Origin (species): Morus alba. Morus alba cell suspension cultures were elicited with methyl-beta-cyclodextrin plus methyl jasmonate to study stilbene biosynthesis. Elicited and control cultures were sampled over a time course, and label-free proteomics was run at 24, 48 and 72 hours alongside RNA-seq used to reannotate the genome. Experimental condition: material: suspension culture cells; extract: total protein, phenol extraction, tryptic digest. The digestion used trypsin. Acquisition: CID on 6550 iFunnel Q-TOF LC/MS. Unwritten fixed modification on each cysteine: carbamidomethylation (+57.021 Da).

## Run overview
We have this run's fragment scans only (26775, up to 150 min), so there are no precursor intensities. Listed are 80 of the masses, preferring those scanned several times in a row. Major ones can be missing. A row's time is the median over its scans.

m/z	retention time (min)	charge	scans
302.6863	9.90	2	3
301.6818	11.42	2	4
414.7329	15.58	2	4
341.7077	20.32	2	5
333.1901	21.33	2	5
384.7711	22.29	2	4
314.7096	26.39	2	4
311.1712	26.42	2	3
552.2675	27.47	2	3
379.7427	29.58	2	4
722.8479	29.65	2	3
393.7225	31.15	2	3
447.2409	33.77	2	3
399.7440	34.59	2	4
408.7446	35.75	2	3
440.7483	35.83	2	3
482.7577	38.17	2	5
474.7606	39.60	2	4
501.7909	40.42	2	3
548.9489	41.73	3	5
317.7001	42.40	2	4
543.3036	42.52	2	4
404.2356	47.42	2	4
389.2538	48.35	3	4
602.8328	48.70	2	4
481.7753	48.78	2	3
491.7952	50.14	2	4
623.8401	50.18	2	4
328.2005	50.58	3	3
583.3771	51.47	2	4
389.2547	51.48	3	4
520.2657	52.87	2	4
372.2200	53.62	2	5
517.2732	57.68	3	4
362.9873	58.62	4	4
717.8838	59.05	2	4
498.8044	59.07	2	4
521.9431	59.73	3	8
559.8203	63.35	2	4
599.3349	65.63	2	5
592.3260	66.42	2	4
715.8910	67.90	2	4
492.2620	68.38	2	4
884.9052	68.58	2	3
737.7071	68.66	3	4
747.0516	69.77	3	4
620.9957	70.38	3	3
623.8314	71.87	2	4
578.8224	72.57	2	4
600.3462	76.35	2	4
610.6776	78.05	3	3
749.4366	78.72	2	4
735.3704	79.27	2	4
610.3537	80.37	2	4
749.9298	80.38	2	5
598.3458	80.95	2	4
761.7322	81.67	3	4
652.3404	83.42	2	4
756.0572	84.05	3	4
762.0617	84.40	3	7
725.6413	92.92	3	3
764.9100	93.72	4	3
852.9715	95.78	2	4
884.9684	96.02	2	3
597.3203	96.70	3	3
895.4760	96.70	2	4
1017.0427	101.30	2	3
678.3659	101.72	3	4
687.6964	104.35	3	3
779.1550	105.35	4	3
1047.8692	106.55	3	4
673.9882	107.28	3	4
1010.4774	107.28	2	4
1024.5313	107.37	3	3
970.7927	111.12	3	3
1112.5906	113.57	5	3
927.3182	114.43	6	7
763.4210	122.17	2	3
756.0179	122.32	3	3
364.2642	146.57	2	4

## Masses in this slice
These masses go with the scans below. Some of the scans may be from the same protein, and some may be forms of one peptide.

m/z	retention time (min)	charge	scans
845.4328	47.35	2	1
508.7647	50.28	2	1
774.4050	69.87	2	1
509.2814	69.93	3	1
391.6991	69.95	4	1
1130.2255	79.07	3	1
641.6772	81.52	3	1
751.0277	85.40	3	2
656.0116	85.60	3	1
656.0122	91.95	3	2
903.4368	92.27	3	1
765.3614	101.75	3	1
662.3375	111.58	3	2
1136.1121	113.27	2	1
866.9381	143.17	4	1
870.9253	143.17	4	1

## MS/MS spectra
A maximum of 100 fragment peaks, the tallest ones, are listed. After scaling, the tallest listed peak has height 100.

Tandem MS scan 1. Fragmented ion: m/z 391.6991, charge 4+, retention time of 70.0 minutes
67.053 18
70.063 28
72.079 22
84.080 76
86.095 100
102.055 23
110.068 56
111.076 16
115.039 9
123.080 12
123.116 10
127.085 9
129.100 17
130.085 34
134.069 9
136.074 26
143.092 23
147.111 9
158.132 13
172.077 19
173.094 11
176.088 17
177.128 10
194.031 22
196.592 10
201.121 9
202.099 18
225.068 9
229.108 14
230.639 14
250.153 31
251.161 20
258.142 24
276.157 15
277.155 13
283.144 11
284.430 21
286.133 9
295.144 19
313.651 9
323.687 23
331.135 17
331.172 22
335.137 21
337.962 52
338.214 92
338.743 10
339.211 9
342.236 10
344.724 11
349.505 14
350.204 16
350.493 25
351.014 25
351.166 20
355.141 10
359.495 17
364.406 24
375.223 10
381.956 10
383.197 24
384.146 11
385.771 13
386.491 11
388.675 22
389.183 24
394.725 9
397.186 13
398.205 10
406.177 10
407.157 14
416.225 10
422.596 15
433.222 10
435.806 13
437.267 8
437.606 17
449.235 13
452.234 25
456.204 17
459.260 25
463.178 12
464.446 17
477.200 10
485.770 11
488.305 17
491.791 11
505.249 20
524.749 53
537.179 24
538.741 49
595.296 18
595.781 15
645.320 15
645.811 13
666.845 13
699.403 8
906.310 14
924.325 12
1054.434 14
Peak identities:
147.111 y1
276.157 y2
375.223 y3
488.305 y4
394.725 y6^2
452.234 y7^2
538.741 b9^2
595.296 b10^2
130.085 y1-NH3
258.142 y2-H2O
250.153 b3-H2O
127.085 a2
70.063 immonium P
72.079 immonium V
84.080 immonium K-NH3
86.095 immonium L/I
102.055 immonium E
110.068 immonium H
136.074 immonium Y
Peptide: GPILLEDYHLVEK and a potassium ion in place of a proton (+37.956 Da), position not fixed by the fragments
Confidence: 0.90

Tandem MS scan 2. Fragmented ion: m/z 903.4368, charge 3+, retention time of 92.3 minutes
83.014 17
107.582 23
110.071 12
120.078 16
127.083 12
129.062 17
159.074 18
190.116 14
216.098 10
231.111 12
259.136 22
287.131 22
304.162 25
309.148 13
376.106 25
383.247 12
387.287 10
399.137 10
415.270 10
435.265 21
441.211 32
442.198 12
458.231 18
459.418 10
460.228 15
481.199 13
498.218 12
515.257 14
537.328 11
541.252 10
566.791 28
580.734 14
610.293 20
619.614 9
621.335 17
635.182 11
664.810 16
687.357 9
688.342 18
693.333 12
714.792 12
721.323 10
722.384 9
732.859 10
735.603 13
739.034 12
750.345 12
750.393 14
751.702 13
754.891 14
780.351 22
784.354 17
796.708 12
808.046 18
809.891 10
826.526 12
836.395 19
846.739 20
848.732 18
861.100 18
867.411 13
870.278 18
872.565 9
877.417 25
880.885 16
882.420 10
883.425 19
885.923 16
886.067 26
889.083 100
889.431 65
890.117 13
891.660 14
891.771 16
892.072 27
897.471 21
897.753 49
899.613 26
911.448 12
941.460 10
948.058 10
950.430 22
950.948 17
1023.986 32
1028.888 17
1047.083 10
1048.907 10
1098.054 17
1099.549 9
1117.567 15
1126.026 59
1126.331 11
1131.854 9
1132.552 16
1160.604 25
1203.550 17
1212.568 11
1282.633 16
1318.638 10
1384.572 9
Peak identities:
435.265 y3
621.335 y5
882.420 y7
1132.552 y9
566.791 y9^2
610.293 y10^2
1318.638 y11
836.395 y14^2
885.923 y15^2
1023.986 y17^2
1126.026 y19^2
216.098 b3
287.131 b4
458.231 b5
515.257 b6
877.417 y15-NH3^2
941.460 y16-H2O^2
441.211 b5-NH3
780.351 b15-NH3^2
897.753 p-NH3^3
110.071 immonium H
120.078 immonium F
Peptide: GASAK[+43.0058]GFFEVTHDVSHLTCADFLR
Confidence: 0.90

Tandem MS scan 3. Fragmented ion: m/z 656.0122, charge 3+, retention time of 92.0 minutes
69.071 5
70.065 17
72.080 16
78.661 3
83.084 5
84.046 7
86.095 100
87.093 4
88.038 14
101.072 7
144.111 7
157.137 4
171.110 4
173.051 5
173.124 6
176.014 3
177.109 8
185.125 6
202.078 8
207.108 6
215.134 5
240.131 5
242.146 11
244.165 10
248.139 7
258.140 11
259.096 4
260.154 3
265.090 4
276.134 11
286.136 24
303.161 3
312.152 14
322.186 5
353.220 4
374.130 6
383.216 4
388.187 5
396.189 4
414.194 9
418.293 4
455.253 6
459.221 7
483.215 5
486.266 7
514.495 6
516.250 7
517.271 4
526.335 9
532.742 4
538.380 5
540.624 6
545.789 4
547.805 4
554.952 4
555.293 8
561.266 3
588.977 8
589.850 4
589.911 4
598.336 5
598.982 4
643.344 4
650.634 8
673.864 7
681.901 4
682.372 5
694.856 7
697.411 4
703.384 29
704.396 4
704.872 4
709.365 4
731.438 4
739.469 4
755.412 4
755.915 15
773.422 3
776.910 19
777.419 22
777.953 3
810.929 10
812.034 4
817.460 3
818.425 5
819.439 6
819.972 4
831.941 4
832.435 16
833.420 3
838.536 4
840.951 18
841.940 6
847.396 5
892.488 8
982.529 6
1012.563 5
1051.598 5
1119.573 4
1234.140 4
Peak identities:
244.165 y2
455.253 y4
773.422 y6
547.805 y9^2
703.384 y12^2
776.910 y13^2
840.951 y14^2
173.051 b2
286.136 b3
414.194 b4
561.266 b5
694.856 y12-NH3^2
831.941 y14-H2O^2
832.435 y14-NH3^2
396.189 b4-H2O
88.038 a1
258.140 a3
171.110 int GI
242.146 int IQ
248.139 int QF-CO
276.134 int QF
312.152 int PDV
322.186 int IHA
459.221 int FPDV
486.266 int IQFP
70.065 immonium P
72.080 immonium V
86.095 immonium L/I
777.419 y13^2+i
Peptide: DGIQFPDVIHAFK[+43.0058]PNPK
Confidence: 0.35

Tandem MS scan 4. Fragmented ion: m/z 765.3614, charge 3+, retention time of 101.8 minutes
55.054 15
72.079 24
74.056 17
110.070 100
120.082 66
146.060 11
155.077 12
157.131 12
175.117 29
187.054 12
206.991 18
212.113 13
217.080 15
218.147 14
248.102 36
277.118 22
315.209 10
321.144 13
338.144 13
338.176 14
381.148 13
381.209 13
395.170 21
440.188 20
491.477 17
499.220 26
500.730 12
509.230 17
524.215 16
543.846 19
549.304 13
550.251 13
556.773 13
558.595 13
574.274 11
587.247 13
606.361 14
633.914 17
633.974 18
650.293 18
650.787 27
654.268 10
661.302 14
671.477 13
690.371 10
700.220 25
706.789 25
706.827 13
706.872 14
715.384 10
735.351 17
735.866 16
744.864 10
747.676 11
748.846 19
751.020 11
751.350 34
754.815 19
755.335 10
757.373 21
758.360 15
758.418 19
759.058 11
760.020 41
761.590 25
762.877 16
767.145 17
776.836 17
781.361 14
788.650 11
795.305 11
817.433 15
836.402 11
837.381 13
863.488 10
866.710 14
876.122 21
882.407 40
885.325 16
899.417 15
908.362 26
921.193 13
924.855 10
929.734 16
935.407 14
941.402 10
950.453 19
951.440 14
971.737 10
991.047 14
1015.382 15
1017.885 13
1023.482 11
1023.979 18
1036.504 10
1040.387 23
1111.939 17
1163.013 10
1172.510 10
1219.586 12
Compared with scan 2, the neutral mass is about 414.23 Da lighter. Shared peaks include that scan's y7, y14^2 and y17^2.
Peak identities:
175.117 y1
781.361 y6
882.407 y7
1219.586 y10
836.402 y14^2
950.453 y16^2
633.974 y16^3
1023.979 y17^2
248.102 b2
395.170 b3
524.215 b4
650.293 b11^2
706.827 b12^2
837.381 b14^2
72.079 immonium V
110.070 immonium H
120.082 immonium F
Peptide: [+43.0058]-GFFEVTHDVSHLTCADFLR
Confidence: 0.90

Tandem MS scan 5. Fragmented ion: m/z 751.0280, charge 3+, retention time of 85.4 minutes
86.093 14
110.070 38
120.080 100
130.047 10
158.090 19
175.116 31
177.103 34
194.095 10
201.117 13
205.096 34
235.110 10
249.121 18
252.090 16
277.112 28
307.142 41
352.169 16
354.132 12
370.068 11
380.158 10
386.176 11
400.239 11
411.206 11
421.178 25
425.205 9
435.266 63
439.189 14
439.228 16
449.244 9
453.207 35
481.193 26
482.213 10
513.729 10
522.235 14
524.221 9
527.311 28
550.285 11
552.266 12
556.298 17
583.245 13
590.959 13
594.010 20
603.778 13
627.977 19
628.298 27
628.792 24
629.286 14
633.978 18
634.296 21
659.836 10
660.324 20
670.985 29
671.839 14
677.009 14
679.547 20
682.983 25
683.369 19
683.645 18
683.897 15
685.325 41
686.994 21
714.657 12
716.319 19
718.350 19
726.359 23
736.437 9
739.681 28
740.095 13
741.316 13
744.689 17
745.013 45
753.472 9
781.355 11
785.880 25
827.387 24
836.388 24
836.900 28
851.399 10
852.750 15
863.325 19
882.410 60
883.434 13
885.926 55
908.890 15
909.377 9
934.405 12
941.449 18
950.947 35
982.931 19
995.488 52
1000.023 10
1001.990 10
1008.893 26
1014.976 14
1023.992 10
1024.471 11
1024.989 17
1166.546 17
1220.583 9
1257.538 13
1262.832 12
Relative to scan 4, the neutral mass is about 43.00 Da lighter. Shared peaks include that scan's y1, y6, y7, y14^2 and y17^2. Moved by the same mass, divided by the ion's charge: that scan's b2 to 205.096, b3 to 352.169, b11^2 to 628.792, b12^2 to 685.325.
Peak identities:
175.116 y1
435.266 y3
550.285 y4
781.355 y6
882.410 y7
995.488 y8
659.836 y11^2
785.880 y13^2
836.388 y14^2
885.926 y15^2
1023.992 y17^2
205.096 b2
352.169 b3
628.792 b11^2
685.325 b12^2
851.399 b15^2
908.890 b16^2
158.090 y1-NH3
827.387 y14-H2O^2
941.449 y16-H2O^2
1014.976 y17-H2O^2
177.103 a2
745.013 p-H2O^3
439.189 int HDVS
439.228 int SHLT
453.207 int VTHD
86.093 immonium L/I
110.070 immonium H
120.080 immonium F
Peptide: GFFEVTHDVSHLTCADFLR
Confidence: 0.99

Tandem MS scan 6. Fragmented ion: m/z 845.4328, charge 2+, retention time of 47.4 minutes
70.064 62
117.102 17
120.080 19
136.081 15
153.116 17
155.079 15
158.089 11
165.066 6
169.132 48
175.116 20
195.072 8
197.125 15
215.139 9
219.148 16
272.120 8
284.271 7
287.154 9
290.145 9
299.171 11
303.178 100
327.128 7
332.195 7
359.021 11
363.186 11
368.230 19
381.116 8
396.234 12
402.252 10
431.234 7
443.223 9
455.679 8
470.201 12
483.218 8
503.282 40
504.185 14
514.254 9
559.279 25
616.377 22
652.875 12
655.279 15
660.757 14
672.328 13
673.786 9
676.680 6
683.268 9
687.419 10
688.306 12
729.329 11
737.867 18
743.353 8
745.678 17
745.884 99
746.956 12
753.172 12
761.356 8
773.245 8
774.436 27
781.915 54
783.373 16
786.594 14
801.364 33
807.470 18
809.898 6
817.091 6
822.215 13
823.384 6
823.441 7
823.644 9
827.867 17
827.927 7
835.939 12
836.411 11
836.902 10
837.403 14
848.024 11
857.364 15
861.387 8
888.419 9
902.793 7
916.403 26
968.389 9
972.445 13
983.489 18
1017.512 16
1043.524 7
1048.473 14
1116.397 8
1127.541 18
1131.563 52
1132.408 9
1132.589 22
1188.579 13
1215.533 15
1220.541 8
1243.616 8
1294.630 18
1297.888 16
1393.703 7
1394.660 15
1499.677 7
Peak identities:
175.116 y1
303.178 y3
402.252 y4
503.282 y5
616.377 y6
687.419 y7
774.436 y8
1017.512 y10
1131.563 y11
1294.630 y12
1393.703 y13
745.884 y14^2
809.898 y16^2
559.279 b6
916.403 b9
158.089 y1-NH3
888.419 a9
836.411 p-H2O^2
836.902 p-NH3^2
70.064 immonium P
837.403 p-NH3^2+i
Peptide: AGAPVYNNESALTVGAR
Confidence: 0.99

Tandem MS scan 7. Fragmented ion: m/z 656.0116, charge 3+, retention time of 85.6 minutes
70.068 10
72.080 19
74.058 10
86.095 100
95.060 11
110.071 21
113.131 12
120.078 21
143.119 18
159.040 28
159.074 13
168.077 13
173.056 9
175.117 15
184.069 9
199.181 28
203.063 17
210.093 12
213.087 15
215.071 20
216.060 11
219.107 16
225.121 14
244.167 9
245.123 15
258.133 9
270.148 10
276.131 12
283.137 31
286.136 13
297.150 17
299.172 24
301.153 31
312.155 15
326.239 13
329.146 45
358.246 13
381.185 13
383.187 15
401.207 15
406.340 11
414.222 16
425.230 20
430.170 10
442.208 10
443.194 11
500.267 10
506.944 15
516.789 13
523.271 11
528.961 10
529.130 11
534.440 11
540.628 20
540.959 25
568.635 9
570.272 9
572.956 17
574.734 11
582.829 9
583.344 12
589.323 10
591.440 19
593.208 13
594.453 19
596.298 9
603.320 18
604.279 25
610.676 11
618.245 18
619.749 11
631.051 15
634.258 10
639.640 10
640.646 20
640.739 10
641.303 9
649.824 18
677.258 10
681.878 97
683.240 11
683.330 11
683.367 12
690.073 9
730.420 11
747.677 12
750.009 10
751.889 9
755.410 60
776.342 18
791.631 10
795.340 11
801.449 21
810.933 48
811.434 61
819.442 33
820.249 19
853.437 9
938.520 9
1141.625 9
Peak identities:
244.167 y2
730.420 y6
801.449 y7
938.520 y8
681.878 y12^2
755.410 y13^2
819.442 y14^2
159.040 b1
216.060 b2
329.146 b3
604.279 b5
810.933 y14-NH3^2
683.330 b12-H2O^2
853.437 b15-NH3^2
301.153 a3
299.172 int GIQ
312.155 int PDV
70.068 immonium P
72.080 immonium V
86.095 immonium L/I
110.071 immonium H
120.078 immonium F
811.434 y14-NH3^2+i
Peptide: [+43.0058]-DGIQFPDVIHAFKPNPK
Confidence: 0.85

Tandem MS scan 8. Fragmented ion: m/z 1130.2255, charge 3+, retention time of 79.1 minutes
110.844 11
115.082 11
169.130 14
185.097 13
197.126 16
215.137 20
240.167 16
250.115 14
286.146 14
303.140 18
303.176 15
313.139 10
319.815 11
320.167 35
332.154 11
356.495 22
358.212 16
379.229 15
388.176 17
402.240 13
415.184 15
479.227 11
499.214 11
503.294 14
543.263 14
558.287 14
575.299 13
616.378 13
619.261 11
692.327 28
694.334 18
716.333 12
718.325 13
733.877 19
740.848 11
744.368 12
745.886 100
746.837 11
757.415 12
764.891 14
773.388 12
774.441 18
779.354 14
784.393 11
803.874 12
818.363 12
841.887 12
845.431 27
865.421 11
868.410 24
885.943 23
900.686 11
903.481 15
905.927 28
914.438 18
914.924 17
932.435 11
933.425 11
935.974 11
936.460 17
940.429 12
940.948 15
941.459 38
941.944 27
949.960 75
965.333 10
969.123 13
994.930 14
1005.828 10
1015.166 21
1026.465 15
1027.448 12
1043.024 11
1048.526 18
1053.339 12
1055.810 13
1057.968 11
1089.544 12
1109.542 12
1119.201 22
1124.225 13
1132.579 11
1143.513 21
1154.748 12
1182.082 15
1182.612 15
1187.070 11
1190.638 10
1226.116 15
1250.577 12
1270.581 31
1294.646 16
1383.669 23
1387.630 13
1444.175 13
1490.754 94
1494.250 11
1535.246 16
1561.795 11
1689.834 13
Against scan 6, this peptide measures about 1698.80 Da heavier. Recurring here: scan 6's y3, y5, y6, y8, y12 and y14^2.
Peak identities:
303.176 y3
402.240 y4
503.294 y5
616.378 y6
774.441 y8
903.481 y9
1294.646 y12
1490.754 y14
745.886 y14^2
1561.795 y15
1689.834 y17
845.431 y17^2
1182.082 y23^2
1535.246 y30^2
320.167 b2
1026.465 b9
1270.581 b11
1383.669 b12
692.327 b12^2
885.943 b16^2
914.438 b17^2
949.960 b18^2
286.146 y3-NH3
757.415 y8-NH3
303.140 b2-NH3
784.393 b14-H2O^2
841.887 b15-NH3^2
905.927 b17-NH3^2
940.948 b18-H2O^2
941.459 b18-NH3^2
1124.225 p-H2O^3
197.126 int PV
215.137 int LT
358.212 int PFL
Peptide: YRPSSSFNSPFLTTNAGAPVYNNESALTVGAR
Confidence: 0.90

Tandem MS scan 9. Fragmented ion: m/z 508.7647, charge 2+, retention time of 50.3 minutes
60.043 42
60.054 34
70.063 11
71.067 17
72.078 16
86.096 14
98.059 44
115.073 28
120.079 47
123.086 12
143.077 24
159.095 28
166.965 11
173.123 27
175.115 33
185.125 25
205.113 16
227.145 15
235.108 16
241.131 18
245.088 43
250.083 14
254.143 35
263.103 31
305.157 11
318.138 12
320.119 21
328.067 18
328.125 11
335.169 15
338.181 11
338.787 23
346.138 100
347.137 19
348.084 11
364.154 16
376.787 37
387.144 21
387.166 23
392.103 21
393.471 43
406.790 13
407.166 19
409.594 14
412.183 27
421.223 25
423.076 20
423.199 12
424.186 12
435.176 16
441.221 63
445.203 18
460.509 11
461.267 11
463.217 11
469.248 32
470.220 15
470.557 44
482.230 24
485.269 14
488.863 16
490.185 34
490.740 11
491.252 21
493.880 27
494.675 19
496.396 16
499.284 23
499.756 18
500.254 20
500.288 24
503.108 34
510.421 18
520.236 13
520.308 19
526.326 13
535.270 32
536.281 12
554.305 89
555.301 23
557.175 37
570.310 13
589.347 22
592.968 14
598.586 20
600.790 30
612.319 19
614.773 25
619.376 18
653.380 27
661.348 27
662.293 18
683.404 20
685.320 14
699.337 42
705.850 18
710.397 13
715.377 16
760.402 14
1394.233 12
Peak identities:
441.221 y3
554.305 y4
653.380 y5
421.223 y7^2
263.103 b2
364.154 b3
463.217 b4
424.186 y3-NH3
245.088 b2-H2O
346.138 b3-H2O
445.203 b4-H2O
235.108 a2
499.756 p-H2O^2
500.254 p-NH3^2
86.096 immonium L/I
120.079 immonium F
Peptide: [+27.9949]-FSTVIHER
Confidence: 0.60
Next best: FS[+27.9949]TVIHER (0.20)
Same sequence; the site is what is uncertain.

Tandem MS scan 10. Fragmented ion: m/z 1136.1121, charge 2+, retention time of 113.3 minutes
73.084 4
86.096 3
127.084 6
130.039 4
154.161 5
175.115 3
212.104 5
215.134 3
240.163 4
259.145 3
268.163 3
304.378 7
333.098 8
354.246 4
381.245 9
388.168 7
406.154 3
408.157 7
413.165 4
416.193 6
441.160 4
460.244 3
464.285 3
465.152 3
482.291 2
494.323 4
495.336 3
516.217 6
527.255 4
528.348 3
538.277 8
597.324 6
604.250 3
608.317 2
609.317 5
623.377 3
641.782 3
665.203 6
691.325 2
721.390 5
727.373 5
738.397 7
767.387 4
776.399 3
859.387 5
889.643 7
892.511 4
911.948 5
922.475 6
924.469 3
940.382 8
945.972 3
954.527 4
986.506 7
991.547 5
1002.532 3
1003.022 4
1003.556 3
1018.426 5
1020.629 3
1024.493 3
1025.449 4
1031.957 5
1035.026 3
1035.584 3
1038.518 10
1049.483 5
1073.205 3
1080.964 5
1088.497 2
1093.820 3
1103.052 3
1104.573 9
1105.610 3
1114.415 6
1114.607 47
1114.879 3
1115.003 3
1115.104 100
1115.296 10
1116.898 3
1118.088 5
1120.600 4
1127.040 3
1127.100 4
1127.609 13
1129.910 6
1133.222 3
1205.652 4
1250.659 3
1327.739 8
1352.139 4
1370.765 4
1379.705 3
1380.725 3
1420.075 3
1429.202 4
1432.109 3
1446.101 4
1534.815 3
Peak identities:
175.115 y1
608.317 y5
721.390 y6
892.511 y7
1120.600 y9
1370.765 y11
945.972 y15^2
1002.532 y16^2
268.163 b3
381.245 b4
494.323 b5
623.377 b6
738.397 b7
1038.518 b9
1250.659 b11
1379.705 b12
259.145 y2-NH3
767.387 b13-NH3^2
127.084 a2
1127.100 p-H2O^2
1127.609 p-NH3^2
86.096 immonium L/I
Peptide: GPILLEDYHLVEK[+43.0058]IANFTR
Confidence: 0.65

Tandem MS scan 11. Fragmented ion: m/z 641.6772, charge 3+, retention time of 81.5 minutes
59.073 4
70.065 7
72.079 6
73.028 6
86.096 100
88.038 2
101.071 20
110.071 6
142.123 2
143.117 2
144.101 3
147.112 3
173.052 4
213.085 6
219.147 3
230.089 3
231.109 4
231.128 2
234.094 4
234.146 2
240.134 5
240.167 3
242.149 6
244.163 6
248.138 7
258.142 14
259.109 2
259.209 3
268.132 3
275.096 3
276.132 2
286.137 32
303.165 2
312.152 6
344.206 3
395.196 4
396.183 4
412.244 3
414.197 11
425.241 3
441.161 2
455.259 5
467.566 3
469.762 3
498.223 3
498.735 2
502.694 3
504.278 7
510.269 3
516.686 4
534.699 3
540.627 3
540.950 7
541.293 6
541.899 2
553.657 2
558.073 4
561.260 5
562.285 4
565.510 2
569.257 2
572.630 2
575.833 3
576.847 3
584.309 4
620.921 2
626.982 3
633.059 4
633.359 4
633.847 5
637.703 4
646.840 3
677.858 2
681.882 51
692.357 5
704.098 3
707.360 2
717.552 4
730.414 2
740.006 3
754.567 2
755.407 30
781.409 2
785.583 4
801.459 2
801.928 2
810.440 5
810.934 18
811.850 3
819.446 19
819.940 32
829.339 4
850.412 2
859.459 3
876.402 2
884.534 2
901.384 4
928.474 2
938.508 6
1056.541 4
Compared with scan 7, the neutral mass is about 43.00 Da lighter. Recurring here: that scan's y2, y6, y7, y8, y12^2, y13^2 and y14^2. Shifted by that mass: scan 7's b2 to 173.052, b3 to 286.137.
Peak identities:
147.112 y1
244.163 y2
455.259 y4
730.414 y6
801.459 y7
938.508 y8
469.762 y8^2
575.833 y10^2
633.359 y11^2
681.882 y12^2
755.407 y13^2
819.446 y14^2
173.052 b2
286.137 b3
414.197 b4
561.260 b5
810.440 y14-H2O^2
810.934 y14-NH3^2
268.132 b3-H2O
396.183 b4-H2O
88.038 a1
258.142 a3
213.085 int PD
242.149 int IQ
248.138 int QF-CO
276.132 int QF
312.152 int PDV
70.065 immonium P
72.079 immonium V
86.096 immonium L/I
101.071 immonium Q
110.071 immonium H
819.940 y14^2+i
Peptide: DGIQFPDVIHAFKPNPK
Confidence: 0.99

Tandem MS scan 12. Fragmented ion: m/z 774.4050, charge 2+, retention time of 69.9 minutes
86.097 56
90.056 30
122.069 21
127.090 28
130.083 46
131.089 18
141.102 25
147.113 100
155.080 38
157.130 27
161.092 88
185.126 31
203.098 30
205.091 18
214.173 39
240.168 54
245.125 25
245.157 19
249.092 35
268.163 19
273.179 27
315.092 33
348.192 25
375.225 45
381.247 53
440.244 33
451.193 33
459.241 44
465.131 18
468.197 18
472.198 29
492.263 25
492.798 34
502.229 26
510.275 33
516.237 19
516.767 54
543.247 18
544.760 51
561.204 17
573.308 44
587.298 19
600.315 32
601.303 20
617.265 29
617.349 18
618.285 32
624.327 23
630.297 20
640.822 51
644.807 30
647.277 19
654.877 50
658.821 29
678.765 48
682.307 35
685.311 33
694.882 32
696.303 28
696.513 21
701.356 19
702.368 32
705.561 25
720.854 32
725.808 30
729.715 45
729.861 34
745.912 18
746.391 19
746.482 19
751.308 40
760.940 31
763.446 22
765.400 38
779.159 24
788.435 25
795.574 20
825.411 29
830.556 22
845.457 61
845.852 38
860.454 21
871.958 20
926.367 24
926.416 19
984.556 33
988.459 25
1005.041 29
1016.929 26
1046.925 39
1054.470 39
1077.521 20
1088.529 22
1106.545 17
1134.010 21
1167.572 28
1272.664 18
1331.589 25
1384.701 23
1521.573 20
Against scan 1, the neutral mass is about 15.97 Da lighter. The peaks in common include scan 1's y1 and y3. Shifted by that mass, divided by the ion's charge: scan 1's b10^2 to 587.298.
Peak identities:
147.113 y1
375.225 y3
788.435 y6
1054.470 y8
1167.572 y9
640.822 y10^2
155.080 b2
268.163 b3
381.247 b4
587.298 b10^2
1272.664 b11
701.356 b12^2
240.168 a3
765.400 p-H2O^2
86.097 immonium L/I
Peptide: GPILLEDYHLVEK with a sodium ion in place of a proton (+21.982 Da); the site is not settled
Confidence: 0.90

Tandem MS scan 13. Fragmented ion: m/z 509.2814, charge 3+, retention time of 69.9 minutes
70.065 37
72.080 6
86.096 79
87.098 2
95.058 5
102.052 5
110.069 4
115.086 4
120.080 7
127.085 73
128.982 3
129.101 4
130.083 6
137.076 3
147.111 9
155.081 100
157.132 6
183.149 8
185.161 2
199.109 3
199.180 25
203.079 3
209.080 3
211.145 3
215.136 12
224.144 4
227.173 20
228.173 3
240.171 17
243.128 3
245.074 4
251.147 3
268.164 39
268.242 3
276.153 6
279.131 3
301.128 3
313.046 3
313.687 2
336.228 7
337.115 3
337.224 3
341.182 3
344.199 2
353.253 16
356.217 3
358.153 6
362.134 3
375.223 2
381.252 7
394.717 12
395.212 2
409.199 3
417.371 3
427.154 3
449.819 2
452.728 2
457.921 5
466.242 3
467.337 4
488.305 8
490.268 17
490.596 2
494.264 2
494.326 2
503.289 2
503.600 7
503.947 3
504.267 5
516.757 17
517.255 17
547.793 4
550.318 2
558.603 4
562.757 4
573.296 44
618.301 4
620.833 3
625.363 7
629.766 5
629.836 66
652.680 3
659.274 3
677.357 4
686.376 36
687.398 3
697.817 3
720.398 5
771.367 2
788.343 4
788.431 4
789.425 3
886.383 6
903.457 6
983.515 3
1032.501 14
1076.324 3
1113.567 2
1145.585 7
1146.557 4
Against scan 12, this peptide measures about 21.97 Da lighter. Recurring here: scan 12's b2, b3, b4, y1, y3 and y6. Moved by the same mass, divided by the ion's charge: scan 12's y8 to 1032.501, y9 to 1145.585, y10^2 to 629.836.
Peak identities:
147.111 y1
276.153 y2
375.223 y3
488.305 y4
625.363 y5
788.431 y6
394.717 y6^2
903.457 y7
1032.501 y8
516.757 y8^2
1145.585 y9
573.296 y9^2
629.836 y10^2
686.376 y11^2
457.921 y11^3
490.268 y12^3
155.081 b2
268.164 b3
381.252 b4
494.326 b5
129.101 y1-H2O
620.833 y10-H2O^2
720.398 b7-H2O
127.085 a2
240.171 a3
353.253 a4
503.600 p-NH3^3
183.149 int PI-CO
199.180 int IL-CO
211.145 int PI
227.173 int IL
245.074 int ED
251.147 int HL
301.128 int YH
356.217 int LLE
70.065 immonium P
72.080 immonium V
86.096 immonium L/I
110.069 immonium H
87.098 immonium L/I+i
517.255 y8^2+i
Peptide: GPILLEDYHLVEK
Confidence: 0.99

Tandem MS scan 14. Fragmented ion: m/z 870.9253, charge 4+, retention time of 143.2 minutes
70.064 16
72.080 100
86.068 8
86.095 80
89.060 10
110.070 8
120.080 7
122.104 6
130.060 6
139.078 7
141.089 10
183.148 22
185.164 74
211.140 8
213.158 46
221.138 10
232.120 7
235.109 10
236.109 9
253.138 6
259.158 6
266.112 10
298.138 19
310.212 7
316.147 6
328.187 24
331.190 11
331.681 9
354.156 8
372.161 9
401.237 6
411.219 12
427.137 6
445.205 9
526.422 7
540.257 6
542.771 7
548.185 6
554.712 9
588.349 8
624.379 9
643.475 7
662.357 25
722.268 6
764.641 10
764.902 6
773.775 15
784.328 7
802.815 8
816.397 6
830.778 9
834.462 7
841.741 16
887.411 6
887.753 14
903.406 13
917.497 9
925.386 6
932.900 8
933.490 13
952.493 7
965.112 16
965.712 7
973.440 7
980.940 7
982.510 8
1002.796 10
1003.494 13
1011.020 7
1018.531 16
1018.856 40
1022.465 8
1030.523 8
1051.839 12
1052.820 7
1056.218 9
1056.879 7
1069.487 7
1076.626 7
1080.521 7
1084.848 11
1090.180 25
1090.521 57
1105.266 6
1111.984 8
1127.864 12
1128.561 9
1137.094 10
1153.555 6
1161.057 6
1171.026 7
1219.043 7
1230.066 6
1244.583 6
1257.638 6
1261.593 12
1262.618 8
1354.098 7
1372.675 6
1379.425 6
Peak identities:
662.357 y5
331.681 y5^2
542.771 y9^2
1261.593 y21^2
965.112 y24^3
1002.796 y25^3
1051.839 y26^3
1090.180 y27^3
1127.864 y28^3
213.158 b2
328.187 b3
588.349 b5
1030.523 y17-H2O^2
185.164 a2
70.064 immonium P
72.080 immonium V
86.095 immonium L/I
110.070 immonium H
120.080 immonium F
1090.521 y27^3+i
Peptide: VLDFLSFHPESMLTFAWLFDDVGIPINYR, carrying a potassium ion in place of a proton (+37.956 Da) at an undetermined site
Confidence: 0.30

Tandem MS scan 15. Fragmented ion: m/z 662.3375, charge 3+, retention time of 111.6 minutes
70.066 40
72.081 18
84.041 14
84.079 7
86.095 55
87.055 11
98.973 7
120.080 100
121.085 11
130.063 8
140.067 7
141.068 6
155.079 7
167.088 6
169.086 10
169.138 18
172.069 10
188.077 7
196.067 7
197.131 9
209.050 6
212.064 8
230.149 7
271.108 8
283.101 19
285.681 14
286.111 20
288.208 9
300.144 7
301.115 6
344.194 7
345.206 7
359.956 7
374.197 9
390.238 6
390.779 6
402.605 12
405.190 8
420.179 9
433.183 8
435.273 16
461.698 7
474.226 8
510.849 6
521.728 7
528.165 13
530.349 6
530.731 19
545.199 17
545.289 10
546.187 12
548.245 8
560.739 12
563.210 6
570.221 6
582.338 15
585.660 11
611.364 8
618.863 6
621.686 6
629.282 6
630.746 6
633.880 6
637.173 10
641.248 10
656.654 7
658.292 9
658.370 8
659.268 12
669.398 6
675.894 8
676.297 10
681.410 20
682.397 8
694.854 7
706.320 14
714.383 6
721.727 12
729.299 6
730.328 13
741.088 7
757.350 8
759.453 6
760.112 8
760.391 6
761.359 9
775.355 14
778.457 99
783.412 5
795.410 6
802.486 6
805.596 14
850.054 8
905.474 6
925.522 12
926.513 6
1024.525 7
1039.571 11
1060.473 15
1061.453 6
Peak identities:
288.208 y2
435.273 y3
582.338 y4
681.410 y5
778.457 y6
925.522 y7
1039.571 y8
301.115 b3
563.210 b5
676.297 b6
775.355 b7
1060.473 b10
283.101 b3-H2O
545.199 b5-H2O
546.187 b5-NH3
658.292 b6-H2O
659.268 b6-NH3
757.350 b7-H2O
656.654 p-NH3^3
433.183 int GNNF
70.066 immonium P
72.081 immonium V
86.095 immonium L/I
87.055 immonium N
120.080 immonium F
121.085 immonium F+i
Peptide: EGNFDIVGNNFPVFFIR
Confidence: 0.65
Next best: EGNFDLVGNNFPVFFIR (0.30)
The I/L forms fit the peaks equally well.

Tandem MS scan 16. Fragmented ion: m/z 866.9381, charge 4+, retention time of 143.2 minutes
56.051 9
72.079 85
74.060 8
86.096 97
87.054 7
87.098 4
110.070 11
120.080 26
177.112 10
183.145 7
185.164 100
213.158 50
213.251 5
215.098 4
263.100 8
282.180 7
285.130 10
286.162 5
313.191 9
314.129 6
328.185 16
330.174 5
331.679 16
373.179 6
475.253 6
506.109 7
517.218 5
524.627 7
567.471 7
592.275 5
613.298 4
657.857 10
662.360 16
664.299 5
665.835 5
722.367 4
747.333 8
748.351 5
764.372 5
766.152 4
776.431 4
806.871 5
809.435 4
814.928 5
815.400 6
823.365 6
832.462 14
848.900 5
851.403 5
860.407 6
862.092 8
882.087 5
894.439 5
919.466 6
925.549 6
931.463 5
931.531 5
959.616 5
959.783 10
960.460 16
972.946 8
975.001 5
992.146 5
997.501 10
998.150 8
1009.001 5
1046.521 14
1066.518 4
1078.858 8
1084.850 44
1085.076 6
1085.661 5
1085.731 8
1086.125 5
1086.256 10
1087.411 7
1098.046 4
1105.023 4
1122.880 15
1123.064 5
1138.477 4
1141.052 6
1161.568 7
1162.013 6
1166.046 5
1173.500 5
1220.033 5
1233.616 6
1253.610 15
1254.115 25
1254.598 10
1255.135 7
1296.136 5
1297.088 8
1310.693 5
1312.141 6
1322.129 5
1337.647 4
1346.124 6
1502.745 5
Peak identities:
662.360 y5
331.679 y5^2
832.462 y7
931.531 y8
665.835 y11^2
722.367 y12^2
815.400 y13^2
975.001 y16^2
1253.610 y21^2
1322.129 y22^2
959.783 y24^3
997.501 y25^3
1046.521 y26^3
1084.850 y27^3
213.158 b2
328.185 b3
475.253 b4
1254.598 b11-H2O
185.164 a2
263.100 int DF
72.079 immonium V
74.060 immonium T
86.096 immonium L/I
87.054 immonium N
110.070 immonium H
120.080 immonium F
87.098 immonium L/I+i
1254.115 y21^2+i
Peptide: VLDFLSFHPESMLTFAWLFDDVGIPINYR with a sodium ion in place of a proton (+21.982 Da) (unlocalised)
Confidence: 0.40

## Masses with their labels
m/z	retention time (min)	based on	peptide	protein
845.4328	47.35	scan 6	AGAPVYNNESALTVGAR	Catalase (A0A6G8IRL7)
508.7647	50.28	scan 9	[+27.9949]-FSTVIHER (site uncertain)	Catalase (A0A6G8IRL7)
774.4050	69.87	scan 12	GPILLEDYHLVEK with a sodium ion in place of a proton (+21.982 Da) (unlocalised)	Catalase (A0A6G8IRL7)
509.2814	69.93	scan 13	GPILLEDYHLVEK	Catalase (A0A6G8IRL7)
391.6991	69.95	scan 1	GPILLEDYHLVEK with a potassium ion in place of a proton (+37.956 Da); the site is not settled	Catalase (A0A6G8IRL7)
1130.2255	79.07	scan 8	YRPSSSFNSPFLTTNAGAPVYNNESALTVGAR	Catalase (A0A6G8IRL7)
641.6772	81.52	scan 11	DGIQFPDVIHAFKPNPK	Catalase (A0A6G8IRL7)
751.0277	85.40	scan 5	GFFEVTHDVSHLTCADFLR	Catalase (A0A6G8IRL7)
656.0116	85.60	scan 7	[+43.0058]-DGIQFPDVIHAFKPNPK	Catalase (A0A6G8IRL7)
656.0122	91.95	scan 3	DGIQFPDVIHAFK[+43.0058]PNPK (only a guess)	Catalase (A0A6G8IRL7), if the peptide is right
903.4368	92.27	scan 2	GASAK[+43.0058]GFFEVTHDVSHLTCADFLR	Catalase (A0A6G8IRL7)
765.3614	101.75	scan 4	[+43.0058]-GFFEVTHDVSHLTCADFLR	Catalase (A0A6G8IRL7)
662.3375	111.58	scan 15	EGNFDIVGNNFPVFFIR (I or L uncertain)	Catalase (A0A6G8IRL7)
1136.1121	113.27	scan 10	GPILLEDYHLVEK[+43.0058]IANFTR (uncertain)	Catalase (A0A6G8IRL7), if the peptide is right
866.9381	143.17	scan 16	VLDFLSFHPESMLTFAWLFDDVGIPINYR, carrying a sodium ion in place of a proton (+21.982 Da) at an undetermined site (only a guess)	Catalase (A0A6G8IRL7), if the peptide is right
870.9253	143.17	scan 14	VLDFLSFHPESMLTFAWLFDDVGIPINYR, carrying a potassium ion in place of a proton (+37.956 Da) at an undetermined site (only a guess)	Catalase (A0A6G8IRL7), if the peptide is right

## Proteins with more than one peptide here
- Scans 1, 2, 4, 5, 6, 7, 8, 9, 11, 12, 13 and 15: 8 peptides of Catalase (A0A6G8IRL7, Morus alba). These scans cover residues 6-50, 68-91, 103-110 and 130-163 of its 492 residues. Scans 3, 10, 14 and 16 may belong here too.